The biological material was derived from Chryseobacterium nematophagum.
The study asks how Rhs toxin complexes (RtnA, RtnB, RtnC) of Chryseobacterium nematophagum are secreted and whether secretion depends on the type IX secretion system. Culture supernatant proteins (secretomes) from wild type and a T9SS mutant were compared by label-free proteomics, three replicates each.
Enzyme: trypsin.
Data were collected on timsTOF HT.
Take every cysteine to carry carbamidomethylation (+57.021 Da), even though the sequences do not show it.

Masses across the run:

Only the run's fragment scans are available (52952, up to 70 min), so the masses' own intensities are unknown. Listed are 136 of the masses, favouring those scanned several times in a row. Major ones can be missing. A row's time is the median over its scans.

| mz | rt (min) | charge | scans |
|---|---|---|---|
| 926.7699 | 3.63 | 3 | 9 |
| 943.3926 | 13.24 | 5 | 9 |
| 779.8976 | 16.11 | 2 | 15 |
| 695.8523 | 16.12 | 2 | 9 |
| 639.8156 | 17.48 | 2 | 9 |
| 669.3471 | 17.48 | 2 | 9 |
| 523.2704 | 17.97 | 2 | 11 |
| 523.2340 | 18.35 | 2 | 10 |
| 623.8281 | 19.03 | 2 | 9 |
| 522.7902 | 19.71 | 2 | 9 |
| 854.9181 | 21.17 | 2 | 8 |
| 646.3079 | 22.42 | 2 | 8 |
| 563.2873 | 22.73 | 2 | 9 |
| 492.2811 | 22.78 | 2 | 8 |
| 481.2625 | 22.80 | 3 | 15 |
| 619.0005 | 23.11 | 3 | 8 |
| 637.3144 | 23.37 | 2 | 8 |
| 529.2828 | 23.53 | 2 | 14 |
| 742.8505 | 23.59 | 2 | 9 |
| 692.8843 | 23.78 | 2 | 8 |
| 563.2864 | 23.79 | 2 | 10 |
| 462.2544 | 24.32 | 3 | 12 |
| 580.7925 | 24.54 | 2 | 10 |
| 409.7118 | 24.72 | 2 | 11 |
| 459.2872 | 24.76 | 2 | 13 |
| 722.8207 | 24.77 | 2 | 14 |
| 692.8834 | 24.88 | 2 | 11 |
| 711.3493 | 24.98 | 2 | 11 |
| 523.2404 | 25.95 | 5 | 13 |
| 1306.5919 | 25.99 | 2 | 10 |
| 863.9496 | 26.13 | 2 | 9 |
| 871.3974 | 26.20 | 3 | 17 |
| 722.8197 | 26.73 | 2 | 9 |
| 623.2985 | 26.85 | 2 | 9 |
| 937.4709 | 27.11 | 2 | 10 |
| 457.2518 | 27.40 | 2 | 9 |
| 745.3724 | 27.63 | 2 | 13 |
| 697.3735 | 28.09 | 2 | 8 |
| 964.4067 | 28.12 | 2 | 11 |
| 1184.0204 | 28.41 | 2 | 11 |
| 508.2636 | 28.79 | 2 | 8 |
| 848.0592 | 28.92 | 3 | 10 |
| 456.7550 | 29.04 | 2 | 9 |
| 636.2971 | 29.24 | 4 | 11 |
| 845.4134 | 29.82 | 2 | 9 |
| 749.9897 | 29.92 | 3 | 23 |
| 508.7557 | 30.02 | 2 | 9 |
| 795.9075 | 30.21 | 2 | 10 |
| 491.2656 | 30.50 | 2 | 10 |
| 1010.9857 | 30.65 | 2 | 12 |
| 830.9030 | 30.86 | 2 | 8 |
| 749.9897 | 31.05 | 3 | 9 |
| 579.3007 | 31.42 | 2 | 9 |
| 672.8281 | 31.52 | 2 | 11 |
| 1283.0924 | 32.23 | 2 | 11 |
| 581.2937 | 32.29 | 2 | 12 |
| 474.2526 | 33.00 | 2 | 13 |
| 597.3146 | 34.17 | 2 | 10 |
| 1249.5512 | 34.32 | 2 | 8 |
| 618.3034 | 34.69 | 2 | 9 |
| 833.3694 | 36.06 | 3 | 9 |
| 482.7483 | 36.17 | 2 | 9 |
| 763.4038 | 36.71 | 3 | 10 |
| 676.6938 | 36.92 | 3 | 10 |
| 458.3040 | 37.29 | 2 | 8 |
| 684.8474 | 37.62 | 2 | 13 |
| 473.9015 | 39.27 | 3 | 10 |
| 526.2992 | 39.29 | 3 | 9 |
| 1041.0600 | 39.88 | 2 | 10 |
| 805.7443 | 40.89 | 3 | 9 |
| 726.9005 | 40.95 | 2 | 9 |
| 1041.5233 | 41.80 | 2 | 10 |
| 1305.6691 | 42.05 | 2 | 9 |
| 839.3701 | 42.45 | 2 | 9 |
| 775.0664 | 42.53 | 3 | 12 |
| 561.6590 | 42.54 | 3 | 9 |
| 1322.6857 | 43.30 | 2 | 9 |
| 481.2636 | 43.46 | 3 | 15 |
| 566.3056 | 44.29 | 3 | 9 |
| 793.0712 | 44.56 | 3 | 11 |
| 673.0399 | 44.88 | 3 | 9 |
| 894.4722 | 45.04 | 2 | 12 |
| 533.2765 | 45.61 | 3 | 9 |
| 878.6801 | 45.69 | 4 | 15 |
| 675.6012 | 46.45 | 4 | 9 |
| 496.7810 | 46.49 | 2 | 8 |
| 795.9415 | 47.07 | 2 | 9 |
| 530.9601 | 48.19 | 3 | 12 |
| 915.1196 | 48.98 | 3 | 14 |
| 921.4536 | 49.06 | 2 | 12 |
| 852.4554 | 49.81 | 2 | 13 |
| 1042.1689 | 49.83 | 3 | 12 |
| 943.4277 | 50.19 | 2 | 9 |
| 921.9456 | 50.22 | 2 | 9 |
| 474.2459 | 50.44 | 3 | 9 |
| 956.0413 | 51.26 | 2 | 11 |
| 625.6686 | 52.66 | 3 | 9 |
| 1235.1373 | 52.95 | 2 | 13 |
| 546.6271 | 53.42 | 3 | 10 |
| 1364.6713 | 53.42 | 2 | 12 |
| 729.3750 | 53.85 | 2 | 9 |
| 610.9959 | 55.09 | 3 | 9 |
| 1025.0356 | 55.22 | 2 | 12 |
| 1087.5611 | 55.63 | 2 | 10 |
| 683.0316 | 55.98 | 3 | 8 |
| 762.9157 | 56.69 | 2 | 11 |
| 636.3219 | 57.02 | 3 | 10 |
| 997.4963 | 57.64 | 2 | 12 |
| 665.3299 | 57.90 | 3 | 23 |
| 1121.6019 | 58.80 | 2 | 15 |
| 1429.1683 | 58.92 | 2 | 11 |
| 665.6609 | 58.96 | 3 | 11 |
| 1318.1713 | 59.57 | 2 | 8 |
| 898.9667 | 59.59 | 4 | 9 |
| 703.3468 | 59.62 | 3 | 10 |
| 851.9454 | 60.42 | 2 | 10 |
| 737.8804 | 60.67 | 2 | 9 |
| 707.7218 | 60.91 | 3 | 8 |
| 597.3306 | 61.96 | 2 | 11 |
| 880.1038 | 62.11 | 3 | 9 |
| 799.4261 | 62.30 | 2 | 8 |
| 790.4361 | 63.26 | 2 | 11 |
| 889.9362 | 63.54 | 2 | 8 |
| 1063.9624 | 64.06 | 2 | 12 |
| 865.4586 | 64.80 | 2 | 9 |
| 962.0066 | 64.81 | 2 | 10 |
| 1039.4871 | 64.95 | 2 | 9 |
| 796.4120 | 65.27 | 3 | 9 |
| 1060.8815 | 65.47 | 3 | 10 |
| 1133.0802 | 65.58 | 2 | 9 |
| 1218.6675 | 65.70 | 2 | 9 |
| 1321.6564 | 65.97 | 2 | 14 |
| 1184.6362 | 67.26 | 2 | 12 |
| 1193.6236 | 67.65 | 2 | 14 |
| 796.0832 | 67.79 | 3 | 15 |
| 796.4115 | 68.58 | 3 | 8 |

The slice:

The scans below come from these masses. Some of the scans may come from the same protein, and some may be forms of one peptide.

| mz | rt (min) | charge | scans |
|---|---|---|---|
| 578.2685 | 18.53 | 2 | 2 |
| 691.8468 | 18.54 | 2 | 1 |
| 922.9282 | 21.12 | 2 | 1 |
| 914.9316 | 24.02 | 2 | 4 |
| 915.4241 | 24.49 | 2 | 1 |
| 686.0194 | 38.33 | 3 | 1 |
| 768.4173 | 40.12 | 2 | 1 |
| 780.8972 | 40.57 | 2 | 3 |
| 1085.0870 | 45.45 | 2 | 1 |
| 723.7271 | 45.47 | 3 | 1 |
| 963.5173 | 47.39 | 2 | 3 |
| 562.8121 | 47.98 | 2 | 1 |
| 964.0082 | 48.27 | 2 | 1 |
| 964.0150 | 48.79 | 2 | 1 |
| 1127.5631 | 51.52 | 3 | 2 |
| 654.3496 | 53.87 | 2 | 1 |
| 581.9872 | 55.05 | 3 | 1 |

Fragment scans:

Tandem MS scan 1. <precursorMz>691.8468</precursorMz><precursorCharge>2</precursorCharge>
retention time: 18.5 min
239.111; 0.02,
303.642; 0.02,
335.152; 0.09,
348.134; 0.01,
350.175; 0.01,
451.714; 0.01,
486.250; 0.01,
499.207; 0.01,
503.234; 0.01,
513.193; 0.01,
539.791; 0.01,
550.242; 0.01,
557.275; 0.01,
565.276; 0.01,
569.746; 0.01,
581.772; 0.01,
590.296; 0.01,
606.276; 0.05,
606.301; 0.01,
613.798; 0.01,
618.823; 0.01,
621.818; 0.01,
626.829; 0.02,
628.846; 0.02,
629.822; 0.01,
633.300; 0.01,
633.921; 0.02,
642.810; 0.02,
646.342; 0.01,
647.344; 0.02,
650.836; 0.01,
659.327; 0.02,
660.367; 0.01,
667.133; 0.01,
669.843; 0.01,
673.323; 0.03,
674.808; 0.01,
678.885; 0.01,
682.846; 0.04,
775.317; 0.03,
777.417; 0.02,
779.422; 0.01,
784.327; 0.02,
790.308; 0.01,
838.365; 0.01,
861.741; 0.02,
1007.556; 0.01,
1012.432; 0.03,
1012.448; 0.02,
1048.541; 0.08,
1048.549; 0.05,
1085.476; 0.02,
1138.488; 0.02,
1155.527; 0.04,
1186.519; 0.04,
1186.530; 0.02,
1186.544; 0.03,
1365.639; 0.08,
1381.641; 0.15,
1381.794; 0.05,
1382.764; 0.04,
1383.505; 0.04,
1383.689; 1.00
Proposed peptide: VKSYIADRDCR
Est. probability: 0.90
Lower-ranked matches: none in contention
From: Succinate--CoA ligase [ADP-forming] subunit alpha (sucD, A0A3M7LBH3)
Annotation: 335.152 = y2, 569.746 = y9-NH3^2, 606.276 = y4, 633.300 = y10-H2O^2, 682.846 = precursor-H2O^2, 775.317 = y6-NH3, 777.417 = b7, 1048.541 = b9, 1138.488 = y9-NH3, 1155.527 = y9

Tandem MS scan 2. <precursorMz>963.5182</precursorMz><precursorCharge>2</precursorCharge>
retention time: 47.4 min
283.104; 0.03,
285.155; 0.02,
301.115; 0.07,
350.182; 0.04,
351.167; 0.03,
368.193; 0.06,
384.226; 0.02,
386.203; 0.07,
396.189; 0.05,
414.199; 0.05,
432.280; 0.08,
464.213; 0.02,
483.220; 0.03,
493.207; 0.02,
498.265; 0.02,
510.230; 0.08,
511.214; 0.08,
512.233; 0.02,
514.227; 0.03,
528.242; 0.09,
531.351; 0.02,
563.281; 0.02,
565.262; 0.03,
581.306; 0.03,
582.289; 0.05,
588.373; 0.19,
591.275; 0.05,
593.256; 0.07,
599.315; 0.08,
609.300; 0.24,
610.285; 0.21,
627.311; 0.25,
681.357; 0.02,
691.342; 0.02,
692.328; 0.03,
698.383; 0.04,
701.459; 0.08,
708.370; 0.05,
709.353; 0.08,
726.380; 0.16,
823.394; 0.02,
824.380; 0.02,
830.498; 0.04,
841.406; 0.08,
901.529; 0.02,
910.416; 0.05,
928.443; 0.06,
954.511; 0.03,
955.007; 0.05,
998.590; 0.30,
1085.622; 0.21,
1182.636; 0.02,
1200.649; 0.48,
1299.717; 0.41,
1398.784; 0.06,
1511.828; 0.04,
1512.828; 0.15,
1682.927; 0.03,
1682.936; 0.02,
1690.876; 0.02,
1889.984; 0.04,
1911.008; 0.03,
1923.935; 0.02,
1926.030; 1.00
Proposed peptide: ENGINVVDSPAEIGVTIAK
Est. probability: 0.99
Lower-ranked matches: none in contention
From: Succinate--CoA ligase [ADP-forming] subunit alpha (sucD, A0A3M7LBH3)
Annotation: 283.104 = b3-H2O, 285.155 = internal-NGI, 301.115 = b3, 384.226 = internal-GINV, 386.203 = a4, 396.189 = b4-H2O, 414.199 = b4, 432.280 = y4, 510.230 = b5-H2O, 511.214 = b5-NH3, 528.242 = b5, 531.351 = y5, 588.373 = y6, 599.315 = a6, 609.300 = b6-H2O, 610.285 = b6-NH3, 627.311 = b6, 698.383 = a7, 701.459 = y7, 708.370 = b7-H2O, 709.353 = b7-NH3, 726.380 = b7, 823.394 = b8-H2O, 824.380 = b8-NH3, 830.498 = y8, 841.406 = b8, 901.529 = y9, 928.443 = b9, 954.511 = precursor-H2O^2, 955.007 = precursor-NH3^2, 998.590 = y10, 1085.622 = y11, 1182.636 = y12-H2O, 1200.649 = y12, 1299.717 = y13, 1398.784 = y14, 1512.828 = y15, 1682.936 = y17, 1690.876 = b17-H2O, 1926.030 = precursor

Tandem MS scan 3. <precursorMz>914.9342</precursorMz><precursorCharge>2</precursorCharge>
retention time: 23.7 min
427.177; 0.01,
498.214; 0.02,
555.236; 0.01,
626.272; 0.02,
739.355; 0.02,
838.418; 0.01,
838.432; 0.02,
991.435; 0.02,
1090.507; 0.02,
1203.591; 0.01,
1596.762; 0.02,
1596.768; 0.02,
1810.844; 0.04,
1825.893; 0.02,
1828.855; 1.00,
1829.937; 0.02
Proposed peptide: TMGHAGAIVGGDEDTAQAK
Est. probability: 0.90
Lower-ranked matches: none in contention
From: Succinate--CoA ligase [ADP-forming] subunit alpha (sucD, A0A3M7LBH3)
Annotation: 427.177 = b4, 498.214 = b5, 555.236 = b6, 626.272 = b7, 739.355 = b8, 838.418 = b9, 991.435 = y10, 1090.507 = y11, 1203.591 = y12, 1596.762 = y17, 1828.855 = precursor

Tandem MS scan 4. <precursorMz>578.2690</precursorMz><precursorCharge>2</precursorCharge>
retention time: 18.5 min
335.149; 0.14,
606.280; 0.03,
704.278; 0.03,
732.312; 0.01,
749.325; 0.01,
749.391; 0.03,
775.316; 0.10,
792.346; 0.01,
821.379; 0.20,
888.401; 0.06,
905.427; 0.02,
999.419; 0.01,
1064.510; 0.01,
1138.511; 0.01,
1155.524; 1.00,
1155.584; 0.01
Against scan 1, this peptide measures about 227.16 Da lighter. Recurring here: scan 1's y2 and y4. Moved by the same mass: that scan's b9 to 821.379 (b7 here).
Proposed peptide: SYIADRDCR
Est. probability: 0.99
Lower-ranked matches: none in contention
From: Succinate--CoA ligase [ADP-forming] subunit alpha (sucD, A0A3M7LBH3)
Annotation: 335.149 = y2, 606.280 = y4, 704.278 = y5-NH3, 775.316 = y6-NH3, 792.346 = y6, 821.379 = b7, 888.401 = y7-NH3, 905.427 = y7, 1155.524 = precursor

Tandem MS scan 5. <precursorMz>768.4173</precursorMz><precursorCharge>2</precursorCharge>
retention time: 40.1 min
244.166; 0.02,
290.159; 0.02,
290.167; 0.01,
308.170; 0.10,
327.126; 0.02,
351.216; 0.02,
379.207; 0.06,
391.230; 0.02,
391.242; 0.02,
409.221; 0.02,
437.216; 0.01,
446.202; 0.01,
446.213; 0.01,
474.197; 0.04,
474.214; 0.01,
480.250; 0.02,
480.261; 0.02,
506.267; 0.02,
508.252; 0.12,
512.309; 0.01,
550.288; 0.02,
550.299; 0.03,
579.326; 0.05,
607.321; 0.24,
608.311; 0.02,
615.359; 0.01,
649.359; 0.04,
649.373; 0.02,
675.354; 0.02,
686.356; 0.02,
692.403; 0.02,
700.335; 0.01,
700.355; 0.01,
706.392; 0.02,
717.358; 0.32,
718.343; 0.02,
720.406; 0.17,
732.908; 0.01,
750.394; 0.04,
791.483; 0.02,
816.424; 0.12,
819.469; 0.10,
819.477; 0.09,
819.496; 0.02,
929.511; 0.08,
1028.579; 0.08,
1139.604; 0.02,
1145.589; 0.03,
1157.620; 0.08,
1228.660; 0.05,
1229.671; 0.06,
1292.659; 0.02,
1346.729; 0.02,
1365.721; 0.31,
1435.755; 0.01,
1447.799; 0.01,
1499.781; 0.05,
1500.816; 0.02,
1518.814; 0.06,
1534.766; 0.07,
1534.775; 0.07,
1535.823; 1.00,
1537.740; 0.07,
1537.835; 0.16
Proposed peptide: GIHAEVIVPNDFPK
Est. probability: 0.99
Lower-ranked matches: none in contention
From: Bifunctional oligoribonuclease/PAP phosphatase NrnA (D1631_17760, A0A3M7TL29)
Annotation: 244.166 = y2, 290.159 = b3-H2O, 308.170 = b3, 351.216 = a4, 379.207 = b4, 391.230 = y3, 437.216 = internal-HAEV, 474.197 = internal-PNDF, 506.267 = y4, 508.252 = b5, 579.326 = a6, 607.321 = b6, 686.356 = b13-H2O^2, 700.335 = y6-NH3, 717.358 = y6, 720.406 = b7, 791.483 = a8, 816.424 = y7, 819.469 = b8, 929.511 = y8, 1028.579 = y9, 1139.604 = y10-H2O, 1145.589 = b11, 1157.620 = y10, 1228.660 = y11, 1229.671 = y11 M+1, 1292.659 = b12, 1365.721 = y12, 1535.823 = precursor

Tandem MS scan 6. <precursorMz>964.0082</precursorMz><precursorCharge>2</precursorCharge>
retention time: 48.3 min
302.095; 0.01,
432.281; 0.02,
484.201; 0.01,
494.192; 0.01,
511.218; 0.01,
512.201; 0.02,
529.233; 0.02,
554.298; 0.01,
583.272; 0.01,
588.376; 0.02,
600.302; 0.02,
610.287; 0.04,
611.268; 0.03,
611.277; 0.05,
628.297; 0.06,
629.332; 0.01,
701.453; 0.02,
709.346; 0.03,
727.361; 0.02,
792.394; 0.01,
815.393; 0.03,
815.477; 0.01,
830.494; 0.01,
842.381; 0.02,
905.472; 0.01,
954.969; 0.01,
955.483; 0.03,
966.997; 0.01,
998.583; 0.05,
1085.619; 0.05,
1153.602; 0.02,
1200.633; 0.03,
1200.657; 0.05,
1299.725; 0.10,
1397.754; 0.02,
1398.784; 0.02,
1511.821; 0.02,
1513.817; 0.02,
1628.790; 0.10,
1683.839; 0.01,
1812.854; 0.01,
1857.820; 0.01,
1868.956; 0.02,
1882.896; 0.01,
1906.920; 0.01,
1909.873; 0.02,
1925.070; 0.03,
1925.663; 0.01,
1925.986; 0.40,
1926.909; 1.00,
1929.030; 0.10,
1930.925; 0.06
Against scan 2, the neutral mass is about 0.98 Da heavier. The peaks in common include scan 2's y6, y7, y8, y10, y11, y12, y13 and y14. Moved by the same mass: that scan's b3 to 302.095, b5 to 529.233, b6 to 628.297, b7 to 727.361, b8 to 842.381.
Proposed peptide: EN(deam)GINVVDSPAEIGVTIAK
Est. probability: 0.90
Lower-ranked matches: ENGIN(deam)VVDSPAEIGVTIAK (prob. 0.10)
From: Succinate--CoA ligase [ADP-forming] subunit alpha (sucD, A0A3M7LBH3)
Annotation (first sequence): 302.095 = b3, 432.281 = y4, 511.218 = b5-H2O, 512.201 = b5-NH3, 529.233 = b5, 588.376 = y6, 600.302 = a6, 610.287 = b6-H2O, 611.268 = b6-NH3, 628.297 = b6, 701.453 = y7, 709.346 = b7-H2O, 727.361 = b7, 830.494 = y8, 842.381 = b8, 955.483 = precursor-NH3^2, 998.583 = y10, 1085.619 = y11, 1200.657 = y12, 1299.725 = y13, 1398.784 = y14

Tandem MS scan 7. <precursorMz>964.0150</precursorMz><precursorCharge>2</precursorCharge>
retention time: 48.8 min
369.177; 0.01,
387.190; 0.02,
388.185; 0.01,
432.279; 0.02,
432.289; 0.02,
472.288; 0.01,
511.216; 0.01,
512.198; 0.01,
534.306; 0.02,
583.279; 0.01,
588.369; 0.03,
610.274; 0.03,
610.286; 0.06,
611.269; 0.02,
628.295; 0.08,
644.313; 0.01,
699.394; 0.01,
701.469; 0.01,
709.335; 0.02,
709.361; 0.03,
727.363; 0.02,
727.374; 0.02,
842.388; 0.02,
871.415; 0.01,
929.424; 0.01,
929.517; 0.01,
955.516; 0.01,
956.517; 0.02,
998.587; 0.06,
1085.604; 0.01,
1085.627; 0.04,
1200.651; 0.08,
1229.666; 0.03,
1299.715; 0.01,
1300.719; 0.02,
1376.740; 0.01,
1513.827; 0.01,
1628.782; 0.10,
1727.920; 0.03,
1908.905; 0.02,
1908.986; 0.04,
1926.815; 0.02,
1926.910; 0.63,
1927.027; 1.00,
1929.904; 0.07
Same precursor as scan 6. Shared peaks include that scan's b8, y4, y6, y7, y10, y11, y12 and y13.
Proposed peptide: EN(deam)GINVVDSPAEIGVTIAK
Est. probability: 0.70
Lower-ranked matches: ENGIN(deam)VVDSPAEIGVTIAK (prob. 0.15)
From: Succinate--CoA ligase [ADP-forming] subunit alpha (sucD, A0A3M7LBH3)
Annotation (first sequence): 432.279 = y4, 511.216 = b5-H2O, 512.198 = b5-NH3, 534.306 = y11-H2O^2, 588.369 = y6, 610.286 = b6-H2O, 611.269 = b6-NH3, 628.295 = b6, 701.469 = y7, 709.361 = b7-H2O, 727.363 = b7, 842.388 = b8, 929.424 = b9, 998.587 = y10, 1085.627 = y11, 1200.651 = y12, 1299.715 = y13, 1300.719 = y13 M+1

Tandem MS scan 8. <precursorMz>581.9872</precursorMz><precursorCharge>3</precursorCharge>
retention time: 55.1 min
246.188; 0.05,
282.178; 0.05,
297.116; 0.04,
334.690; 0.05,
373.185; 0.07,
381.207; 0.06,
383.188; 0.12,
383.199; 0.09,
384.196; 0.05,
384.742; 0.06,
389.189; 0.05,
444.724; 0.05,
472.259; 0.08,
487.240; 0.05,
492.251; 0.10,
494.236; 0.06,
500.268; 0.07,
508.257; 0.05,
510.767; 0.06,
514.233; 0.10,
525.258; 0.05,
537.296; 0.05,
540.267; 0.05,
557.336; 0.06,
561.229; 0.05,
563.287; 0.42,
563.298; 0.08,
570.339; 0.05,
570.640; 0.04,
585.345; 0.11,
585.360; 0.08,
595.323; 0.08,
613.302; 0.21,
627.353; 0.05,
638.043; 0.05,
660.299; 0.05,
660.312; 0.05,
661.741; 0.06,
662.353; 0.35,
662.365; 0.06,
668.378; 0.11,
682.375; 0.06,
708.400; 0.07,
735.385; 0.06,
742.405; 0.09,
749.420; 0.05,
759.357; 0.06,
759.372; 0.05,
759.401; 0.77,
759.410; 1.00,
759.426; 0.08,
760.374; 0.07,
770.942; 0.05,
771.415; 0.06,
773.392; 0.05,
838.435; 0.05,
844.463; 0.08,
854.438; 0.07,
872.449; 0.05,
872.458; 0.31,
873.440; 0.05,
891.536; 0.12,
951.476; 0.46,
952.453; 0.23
Proposed peptide: VIVCITEGIPVADMVK
Est. probability: 0.90
Lower-ranked matches: none in contention
From: Succinate--CoA ligase [ADP-forming] subunit alpha (sucD, A0A3M7LBH3)
Annotation: 472.259 = b4, 492.251 = y4, 514.233 = internal-PVADM, 563.287 = y5, 585.345 = b5, 613.302 = internal-PVADMV, 662.353 = y6, 668.378 = b6-H2O, 759.410 = y7, 844.463 = a8, 872.458 = b8

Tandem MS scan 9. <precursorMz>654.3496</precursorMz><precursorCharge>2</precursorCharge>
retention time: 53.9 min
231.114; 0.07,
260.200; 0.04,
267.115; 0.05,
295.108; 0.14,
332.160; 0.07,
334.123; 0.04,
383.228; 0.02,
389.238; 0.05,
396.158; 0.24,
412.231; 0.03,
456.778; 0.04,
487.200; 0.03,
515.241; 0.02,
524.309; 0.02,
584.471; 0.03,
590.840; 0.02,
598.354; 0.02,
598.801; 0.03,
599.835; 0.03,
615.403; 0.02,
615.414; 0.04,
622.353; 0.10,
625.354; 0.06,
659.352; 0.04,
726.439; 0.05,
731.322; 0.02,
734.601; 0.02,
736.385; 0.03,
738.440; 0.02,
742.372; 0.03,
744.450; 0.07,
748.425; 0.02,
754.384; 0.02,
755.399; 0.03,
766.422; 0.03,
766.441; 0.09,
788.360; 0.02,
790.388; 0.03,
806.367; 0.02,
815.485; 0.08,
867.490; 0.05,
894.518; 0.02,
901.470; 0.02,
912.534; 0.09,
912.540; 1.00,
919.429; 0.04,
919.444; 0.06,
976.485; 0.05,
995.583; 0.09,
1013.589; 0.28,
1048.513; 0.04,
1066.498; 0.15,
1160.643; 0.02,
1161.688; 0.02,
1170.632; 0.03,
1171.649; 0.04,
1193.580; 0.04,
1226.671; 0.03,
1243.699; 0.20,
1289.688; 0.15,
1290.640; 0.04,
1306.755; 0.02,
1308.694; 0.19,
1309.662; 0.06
Proposed peptide: M(ox)FTPAELLEIK
Est. probability: 0.99
Lower-ranked matches: none in contention
From: Bifunctional oligoribonuclease/PAP phosphatase NrnA (D1631_17760, A0A3M7TL29)
Annotation: 231.114 = b2-CH4SO, 260.200 = y2, 267.115 = a2, 295.108 = b2, 332.160 = b3-CH4SO, 389.238 = y3, 396.158 = b3, 456.778 = y8^2, 524.309 = internal-PAELL, 615.403 = y5, 622.353 = precursor-CH4SO^2, 726.439 = y6-H2O, 742.372 = b7-CH4SO, 744.450 = y6, 788.360 = b7-H2O, 806.367 = b7, 815.485 = y7, 894.518 = y8-H2O, 912.540 = y8, 919.444 = b8, 995.583 = y9-H2O, 1013.589 = y9, 1048.513 = b9, 1160.643 = y10

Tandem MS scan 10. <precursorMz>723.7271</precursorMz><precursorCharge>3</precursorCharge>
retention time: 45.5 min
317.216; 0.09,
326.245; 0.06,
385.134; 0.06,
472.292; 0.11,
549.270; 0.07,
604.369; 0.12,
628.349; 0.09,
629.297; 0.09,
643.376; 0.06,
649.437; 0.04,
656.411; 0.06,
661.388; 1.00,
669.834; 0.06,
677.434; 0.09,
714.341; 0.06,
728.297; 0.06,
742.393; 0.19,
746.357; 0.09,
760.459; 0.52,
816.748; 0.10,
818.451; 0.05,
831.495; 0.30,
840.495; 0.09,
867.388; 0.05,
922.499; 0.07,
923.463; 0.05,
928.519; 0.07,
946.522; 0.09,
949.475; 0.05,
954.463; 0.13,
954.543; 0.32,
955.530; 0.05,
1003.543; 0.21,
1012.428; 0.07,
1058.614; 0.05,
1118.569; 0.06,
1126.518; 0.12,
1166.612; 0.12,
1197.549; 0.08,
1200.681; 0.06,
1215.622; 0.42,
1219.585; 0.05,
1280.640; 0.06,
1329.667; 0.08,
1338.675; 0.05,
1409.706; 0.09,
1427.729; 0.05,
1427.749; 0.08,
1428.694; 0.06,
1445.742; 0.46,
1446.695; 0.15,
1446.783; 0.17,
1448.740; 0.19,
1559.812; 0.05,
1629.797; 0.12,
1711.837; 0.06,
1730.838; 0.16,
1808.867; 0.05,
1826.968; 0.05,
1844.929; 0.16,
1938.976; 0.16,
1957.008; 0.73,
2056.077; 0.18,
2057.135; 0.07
Proposed peptide: IVILTHYNPDGDAVGSSLGLK
Est. probability: 0.99
Lower-ranked matches: none in contention
From: Bifunctional oligoribonuclease/PAP phosphatase NrnA (D1631_17760, A0A3M7TL29)
Annotation: 317.216 = y3, 326.245 = b3, 385.134 = internal-PDGD, 604.369 = y6, 643.376 = y7-H2O, 649.437 = a6, 661.388 = y7, 669.834 = b12^2, 677.434 = b6, 760.459 = y8, 831.495 = y9, 840.495 = b7, 928.519 = y10-H2O, 946.522 = y10, 954.543 = b8, 1003.543 = y11, 1118.569 = y12, 1166.612 = b10, 1215.622 = y13, 1329.667 = y14, 1338.675 = b12, 1409.706 = b13, 1629.797 = y16, 1730.838 = y17, 1957.008 = y19, 2056.077 = y20

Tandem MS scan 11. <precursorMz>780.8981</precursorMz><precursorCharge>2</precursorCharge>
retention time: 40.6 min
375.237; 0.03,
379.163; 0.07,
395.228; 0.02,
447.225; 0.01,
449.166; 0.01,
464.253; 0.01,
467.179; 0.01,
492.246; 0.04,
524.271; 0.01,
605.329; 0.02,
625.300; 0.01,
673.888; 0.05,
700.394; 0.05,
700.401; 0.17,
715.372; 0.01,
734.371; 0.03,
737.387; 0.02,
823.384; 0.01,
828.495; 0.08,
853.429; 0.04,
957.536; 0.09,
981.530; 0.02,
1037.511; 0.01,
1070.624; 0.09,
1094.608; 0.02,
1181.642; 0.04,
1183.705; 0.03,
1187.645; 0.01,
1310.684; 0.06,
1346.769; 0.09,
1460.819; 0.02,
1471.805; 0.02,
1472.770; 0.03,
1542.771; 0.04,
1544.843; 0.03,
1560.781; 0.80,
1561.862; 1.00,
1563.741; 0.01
Proposed peptide: SYESLKDTIETFK
Est. probability: 0.90
Lower-ranked matches: none in contention
From: Bifunctional oligoribonuclease/PAP phosphatase NrnA (D1631_17760, A0A3M7TL29)
Annotation: 395.228 = y3, 449.166 = b4-H2O, 467.179 = b4, 524.271 = y4, 625.300 = b11-H2O^2, 823.384 = b7, 853.429 = y7, 981.530 = y8, 1037.511 = b9, 1094.608 = y9, 1181.642 = y10, 1310.684 = y11, 1560.781 = precursor

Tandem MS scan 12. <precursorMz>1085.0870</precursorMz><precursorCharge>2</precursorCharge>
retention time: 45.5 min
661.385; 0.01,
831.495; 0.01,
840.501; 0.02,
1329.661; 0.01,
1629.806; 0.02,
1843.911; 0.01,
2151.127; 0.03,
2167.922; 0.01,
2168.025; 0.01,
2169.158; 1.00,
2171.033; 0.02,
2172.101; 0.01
The same neutral mass as scan 10, at another charge and at about the same time. Shared peaks include scan 10's b7, y7, y9, y14 and y16.
Proposed peptide: IVILTHYNPDGDAVGSSLGLK
Est. probability: 0.90
Lower-ranked matches: none in contention
From: Bifunctional oligoribonuclease/PAP phosphatase NrnA (D1631_17760, A0A3M7TL29)
Annotation: 661.385 = y7, 831.495 = y9, 840.501 = b7, 1329.661 = y14, 1629.806 = y16, 1843.911 = y18, 2169.158 = precursor

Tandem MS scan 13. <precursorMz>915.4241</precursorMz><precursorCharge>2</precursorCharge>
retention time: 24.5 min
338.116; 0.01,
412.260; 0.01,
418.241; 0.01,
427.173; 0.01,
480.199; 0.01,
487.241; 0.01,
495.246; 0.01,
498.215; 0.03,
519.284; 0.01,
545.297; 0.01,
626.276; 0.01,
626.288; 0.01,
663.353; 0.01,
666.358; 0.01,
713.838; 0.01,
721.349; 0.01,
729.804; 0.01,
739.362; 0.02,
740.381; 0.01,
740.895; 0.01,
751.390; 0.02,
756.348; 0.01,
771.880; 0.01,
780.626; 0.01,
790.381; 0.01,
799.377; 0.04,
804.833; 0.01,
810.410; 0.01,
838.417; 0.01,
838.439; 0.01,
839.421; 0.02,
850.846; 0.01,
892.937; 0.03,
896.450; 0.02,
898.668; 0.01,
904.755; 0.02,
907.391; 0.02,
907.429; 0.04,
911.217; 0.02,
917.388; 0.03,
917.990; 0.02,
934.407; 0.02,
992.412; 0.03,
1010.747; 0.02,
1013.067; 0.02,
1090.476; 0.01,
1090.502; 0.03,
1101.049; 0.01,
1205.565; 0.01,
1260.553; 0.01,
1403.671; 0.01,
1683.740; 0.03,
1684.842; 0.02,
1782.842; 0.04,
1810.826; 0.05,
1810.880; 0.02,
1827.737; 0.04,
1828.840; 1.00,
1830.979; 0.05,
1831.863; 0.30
Against scan 3, the neutral mass is about 0.98 Da heavier. The peaks in common include that scan's b4, b5, b7, b8 and b9. Moved by the same mass: scan 3's y10 to 992.412.
Proposed peptide: TMGHAGAIVGGDEDTAQ(deam)AK
Est. probability: 0.85
Lower-ranked matches: none in contention
From: Succinate--CoA ligase [ADP-forming] subunit alpha (sucD, A0A3M7LBH3)
Annotation: 427.173 = b4, 480.199 = b5-H2O, 498.215 = b5, 519.284 = y5, 626.276 = b7, 721.349 = b8-H2O, 739.362 = b8, 790.381 = y17-H2O^2, 799.377 = y17^2, 838.417 = b9, 917.388 = y9-H2O, 992.412 = y10, 1403.671 = y15, 1683.740 = b18

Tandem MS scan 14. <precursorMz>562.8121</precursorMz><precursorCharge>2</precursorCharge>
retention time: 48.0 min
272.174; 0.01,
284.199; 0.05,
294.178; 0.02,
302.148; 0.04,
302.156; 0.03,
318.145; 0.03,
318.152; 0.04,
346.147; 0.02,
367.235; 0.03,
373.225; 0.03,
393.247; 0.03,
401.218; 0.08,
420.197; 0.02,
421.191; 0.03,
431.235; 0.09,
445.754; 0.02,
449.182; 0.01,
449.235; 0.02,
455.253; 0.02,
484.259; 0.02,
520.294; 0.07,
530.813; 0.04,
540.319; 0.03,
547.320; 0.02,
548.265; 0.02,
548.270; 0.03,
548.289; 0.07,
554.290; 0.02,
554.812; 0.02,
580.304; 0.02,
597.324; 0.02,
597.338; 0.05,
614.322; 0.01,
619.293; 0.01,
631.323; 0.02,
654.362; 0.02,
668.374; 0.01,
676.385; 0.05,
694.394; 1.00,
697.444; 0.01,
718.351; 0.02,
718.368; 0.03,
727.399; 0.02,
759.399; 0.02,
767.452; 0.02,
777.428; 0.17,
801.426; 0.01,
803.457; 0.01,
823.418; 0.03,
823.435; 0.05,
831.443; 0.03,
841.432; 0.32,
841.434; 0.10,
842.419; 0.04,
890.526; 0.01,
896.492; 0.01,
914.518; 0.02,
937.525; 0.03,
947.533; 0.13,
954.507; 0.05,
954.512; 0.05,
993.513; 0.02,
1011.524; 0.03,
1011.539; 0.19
Proposed peptide: IGIM(ox)PGFVFK
Est. probability: 0.99
Lower-ranked matches: none in contention
From: Succinate--CoA ligase [ADP-forming] subunit alpha (sucD, A0A3M7LBH3)
Annotation: 284.199 = b3, 294.178 = y2, 302.148 = internal-PGF, 367.235 = b4-CH4SO, 393.247 = y3, 401.218 = internal-PGFV, 431.235 = b4, 530.813 = precursor-CH4SO^2, 540.319 = y4, 548.289 = internal-PGFVF, 554.290 = precursor-NH3^2, 580.304 = y5-NH3, 597.338 = y5, 668.374 = b7-CH4SO, 694.394 = y6, 777.428 = y7-CH4SO, 831.443 = b8, 841.432 = y7, 914.518 = b9-CH4SO, 947.533 = y9-CH4SO, 954.512 = y8, 1011.539 = y9

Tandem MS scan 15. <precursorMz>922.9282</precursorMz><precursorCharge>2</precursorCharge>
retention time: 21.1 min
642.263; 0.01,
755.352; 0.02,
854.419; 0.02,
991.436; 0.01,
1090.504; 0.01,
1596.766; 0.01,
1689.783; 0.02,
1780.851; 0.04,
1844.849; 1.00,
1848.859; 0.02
Compared with scan 3, this peptide measures about 15.99 Da heavier. The peaks in common include that scan's y10, y11 and y17. Moved by the same mass: scan 3's b7 to 642.263, b8 to 755.352, b9 to 854.419.
Proposed peptide: TM(ox)GHAGAIVGGDEDTAQAK
Est. probability: 0.60
Lower-ranked matches: none in contention
From: Succinate--CoA ligase [ADP-forming] subunit alpha (sucD, A0A3M7LBH3), if the peptide is right
Annotation: 642.263 = b7, 755.352 = b8, 854.419 = b9, 991.436 = y10, 1090.504 = y11, 1596.766 = y17, 1844.849 = precursor

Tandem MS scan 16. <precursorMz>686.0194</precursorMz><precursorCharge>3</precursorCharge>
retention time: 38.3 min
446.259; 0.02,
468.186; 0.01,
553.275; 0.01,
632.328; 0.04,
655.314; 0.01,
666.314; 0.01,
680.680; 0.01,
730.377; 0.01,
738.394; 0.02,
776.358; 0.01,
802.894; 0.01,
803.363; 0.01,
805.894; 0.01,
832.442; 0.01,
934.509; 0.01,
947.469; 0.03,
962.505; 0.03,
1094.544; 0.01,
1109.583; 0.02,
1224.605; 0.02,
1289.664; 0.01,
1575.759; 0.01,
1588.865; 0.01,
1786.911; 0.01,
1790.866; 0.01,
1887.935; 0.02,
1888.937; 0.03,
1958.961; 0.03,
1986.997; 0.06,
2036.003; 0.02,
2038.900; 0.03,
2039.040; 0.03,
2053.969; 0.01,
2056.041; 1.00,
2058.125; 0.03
Proposed peptide: GGSEHLGKPVFN(deam)TVADAVEK
Est. probability: 0.90
Lower-ranked matches: none in contention
From: Succinate--CoA ligase [ADP-forming] subunit alpha (sucD, A0A3M7LBH3)
Annotation: 446.259 = y4, 468.186 = b5, 632.328 = y6, 738.394 = y14^2, 805.894 = b16^2, 832.442 = y8, 934.509 = a10, 947.469 = y9, 962.505 = b10, 1094.544 = y10, 1109.583 = b11, 1224.605 = b12, 1588.865 = y15, 2056.041 = precursor

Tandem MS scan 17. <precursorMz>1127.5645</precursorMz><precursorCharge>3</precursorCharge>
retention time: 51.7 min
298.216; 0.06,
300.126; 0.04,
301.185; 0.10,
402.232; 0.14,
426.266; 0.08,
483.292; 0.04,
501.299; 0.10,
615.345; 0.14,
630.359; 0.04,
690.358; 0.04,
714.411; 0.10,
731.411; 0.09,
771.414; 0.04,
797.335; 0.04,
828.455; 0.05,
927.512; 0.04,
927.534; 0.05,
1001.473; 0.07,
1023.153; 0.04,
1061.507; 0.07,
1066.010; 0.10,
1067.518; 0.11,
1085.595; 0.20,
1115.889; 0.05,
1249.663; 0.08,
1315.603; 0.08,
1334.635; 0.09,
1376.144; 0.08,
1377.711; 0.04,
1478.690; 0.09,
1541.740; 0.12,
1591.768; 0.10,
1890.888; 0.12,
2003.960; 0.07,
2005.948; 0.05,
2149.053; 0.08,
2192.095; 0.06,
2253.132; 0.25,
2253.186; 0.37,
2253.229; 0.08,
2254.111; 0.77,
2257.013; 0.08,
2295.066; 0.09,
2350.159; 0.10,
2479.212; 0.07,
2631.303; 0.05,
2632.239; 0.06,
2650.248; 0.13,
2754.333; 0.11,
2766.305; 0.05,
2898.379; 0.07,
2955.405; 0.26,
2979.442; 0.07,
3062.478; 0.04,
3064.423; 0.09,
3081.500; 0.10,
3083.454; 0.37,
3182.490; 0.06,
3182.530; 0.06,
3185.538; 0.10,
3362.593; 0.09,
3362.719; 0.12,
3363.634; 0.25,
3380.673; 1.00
Proposed peptide: VVVQGFTGNEGTFHASQMIEYGTNVVGGVTPGK
Est. probability: 0.98
Lower-ranked matches: none in contention
From: Succinate--CoA ligase [ADP-forming] subunit alpha (sucD, A0A3M7LBH3)
Annotation: 298.216 = b3, 301.185 = y3, 402.232 = y4, 426.266 = b4, 483.292 = b5, 501.299 = y5, 615.345 = y7, 630.359 = b6, 714.411 = y8, 731.411 = b7, 771.414 = b8-NH3, 927.534 = y10, 1061.507 = y31^3, 1085.595 = y12, 1376.144 = y27^2, 1377.711 = y14, 1591.768 = y31^2, 1890.888 = b18, 2003.960 = b19, 2192.095 = y21, 2350.159 = y23, 2479.212 = y24, 2632.239 = y26-H2O, 2650.248 = y26, 2766.305 = b26, 2898.379 = y28, 2955.405 = y29, 2979.442 = b29, 3062.478 = b30-H2O, 3083.454 = y30, 3182.530 = y31, 3380.673 = precursor

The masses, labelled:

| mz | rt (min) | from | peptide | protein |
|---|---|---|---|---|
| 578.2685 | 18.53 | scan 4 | SYIADRDCR | sucD |
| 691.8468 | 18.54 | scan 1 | VKSYIADRDCR | sucD |
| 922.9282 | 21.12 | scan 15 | TM(ox)GHAGAIVGGDEDTAQAK (uncertain) | sucD, if the peptide is right |
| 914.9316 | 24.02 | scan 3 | TMGHAGAIVGGDEDTAQAK | sucD |
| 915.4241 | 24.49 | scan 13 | TMGHAGAIVGGDEDTAQ(deam)AK | sucD |
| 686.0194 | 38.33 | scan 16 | GGSEHLGKPVFN(deam)TVADAVEK | sucD |
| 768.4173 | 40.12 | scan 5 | GIHAEVIVPNDFPK | Bifunctional oligoribonuclease/PAP phosphatase NrnA (A0A3M7TL29) |
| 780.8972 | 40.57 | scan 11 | SYESLKDTIETFK | Bifunctional oligoribonuclease/PAP phosphatase NrnA (A0A3M7TL29) |
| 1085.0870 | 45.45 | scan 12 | IVILTHYNPDGDAVGSSLGLK | Bifunctional oligoribonuclease/PAP phosphatase NrnA (A0A3M7TL29) |
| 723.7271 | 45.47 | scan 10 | IVILTHYNPDGDAVGSSLGLK | Bifunctional oligoribonuclease/PAP phosphatase NrnA (A0A3M7TL29) |
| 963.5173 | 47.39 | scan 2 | ENGINVVDSPAEIGVTIAK | sucD |
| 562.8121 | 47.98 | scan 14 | IGIM(ox)PGFVFK | sucD |
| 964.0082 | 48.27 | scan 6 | EN(deam)GINVVDSPAEIGVTIAK (site uncertain) | sucD |
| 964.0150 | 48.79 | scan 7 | EN(deam)GINVVDSPAEIGVTIAK (site uncertain) | sucD |
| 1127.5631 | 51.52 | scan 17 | VVVQGFTGNEGTFHASQMIEYGTNVVGGVTPGK | sucD |
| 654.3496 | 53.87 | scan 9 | M(ox)FTPAELLEIK | Bifunctional oligoribonuclease/PAP phosphatase NrnA (A0A3M7TL29) |
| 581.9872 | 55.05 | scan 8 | VIVCITEGIPVADMVK | sucD |

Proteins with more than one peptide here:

- Scans 1, 2, 3, 4, 6, 7, 8, 13, 14, 16 and 17: 8 peptides of Succinate--CoA ligase [ADP-forming] subunit alpha (sucD, A0A3M7LBH3). These scans cover residues 11-63, 92-118, 135-144, 245-263 and 269-287 of its 293 residues. Scan 15 may belong here too.
- Scans 5, 9, 10, 11 and 12: 4 peptides of Bifunctional oligoribonuclease/PAP phosphatase NrnA (D1631_17760, A0A3M7TL29). These scans cover residues 1-11, 20-40, 47-60 and 314-326 of its 334 residues.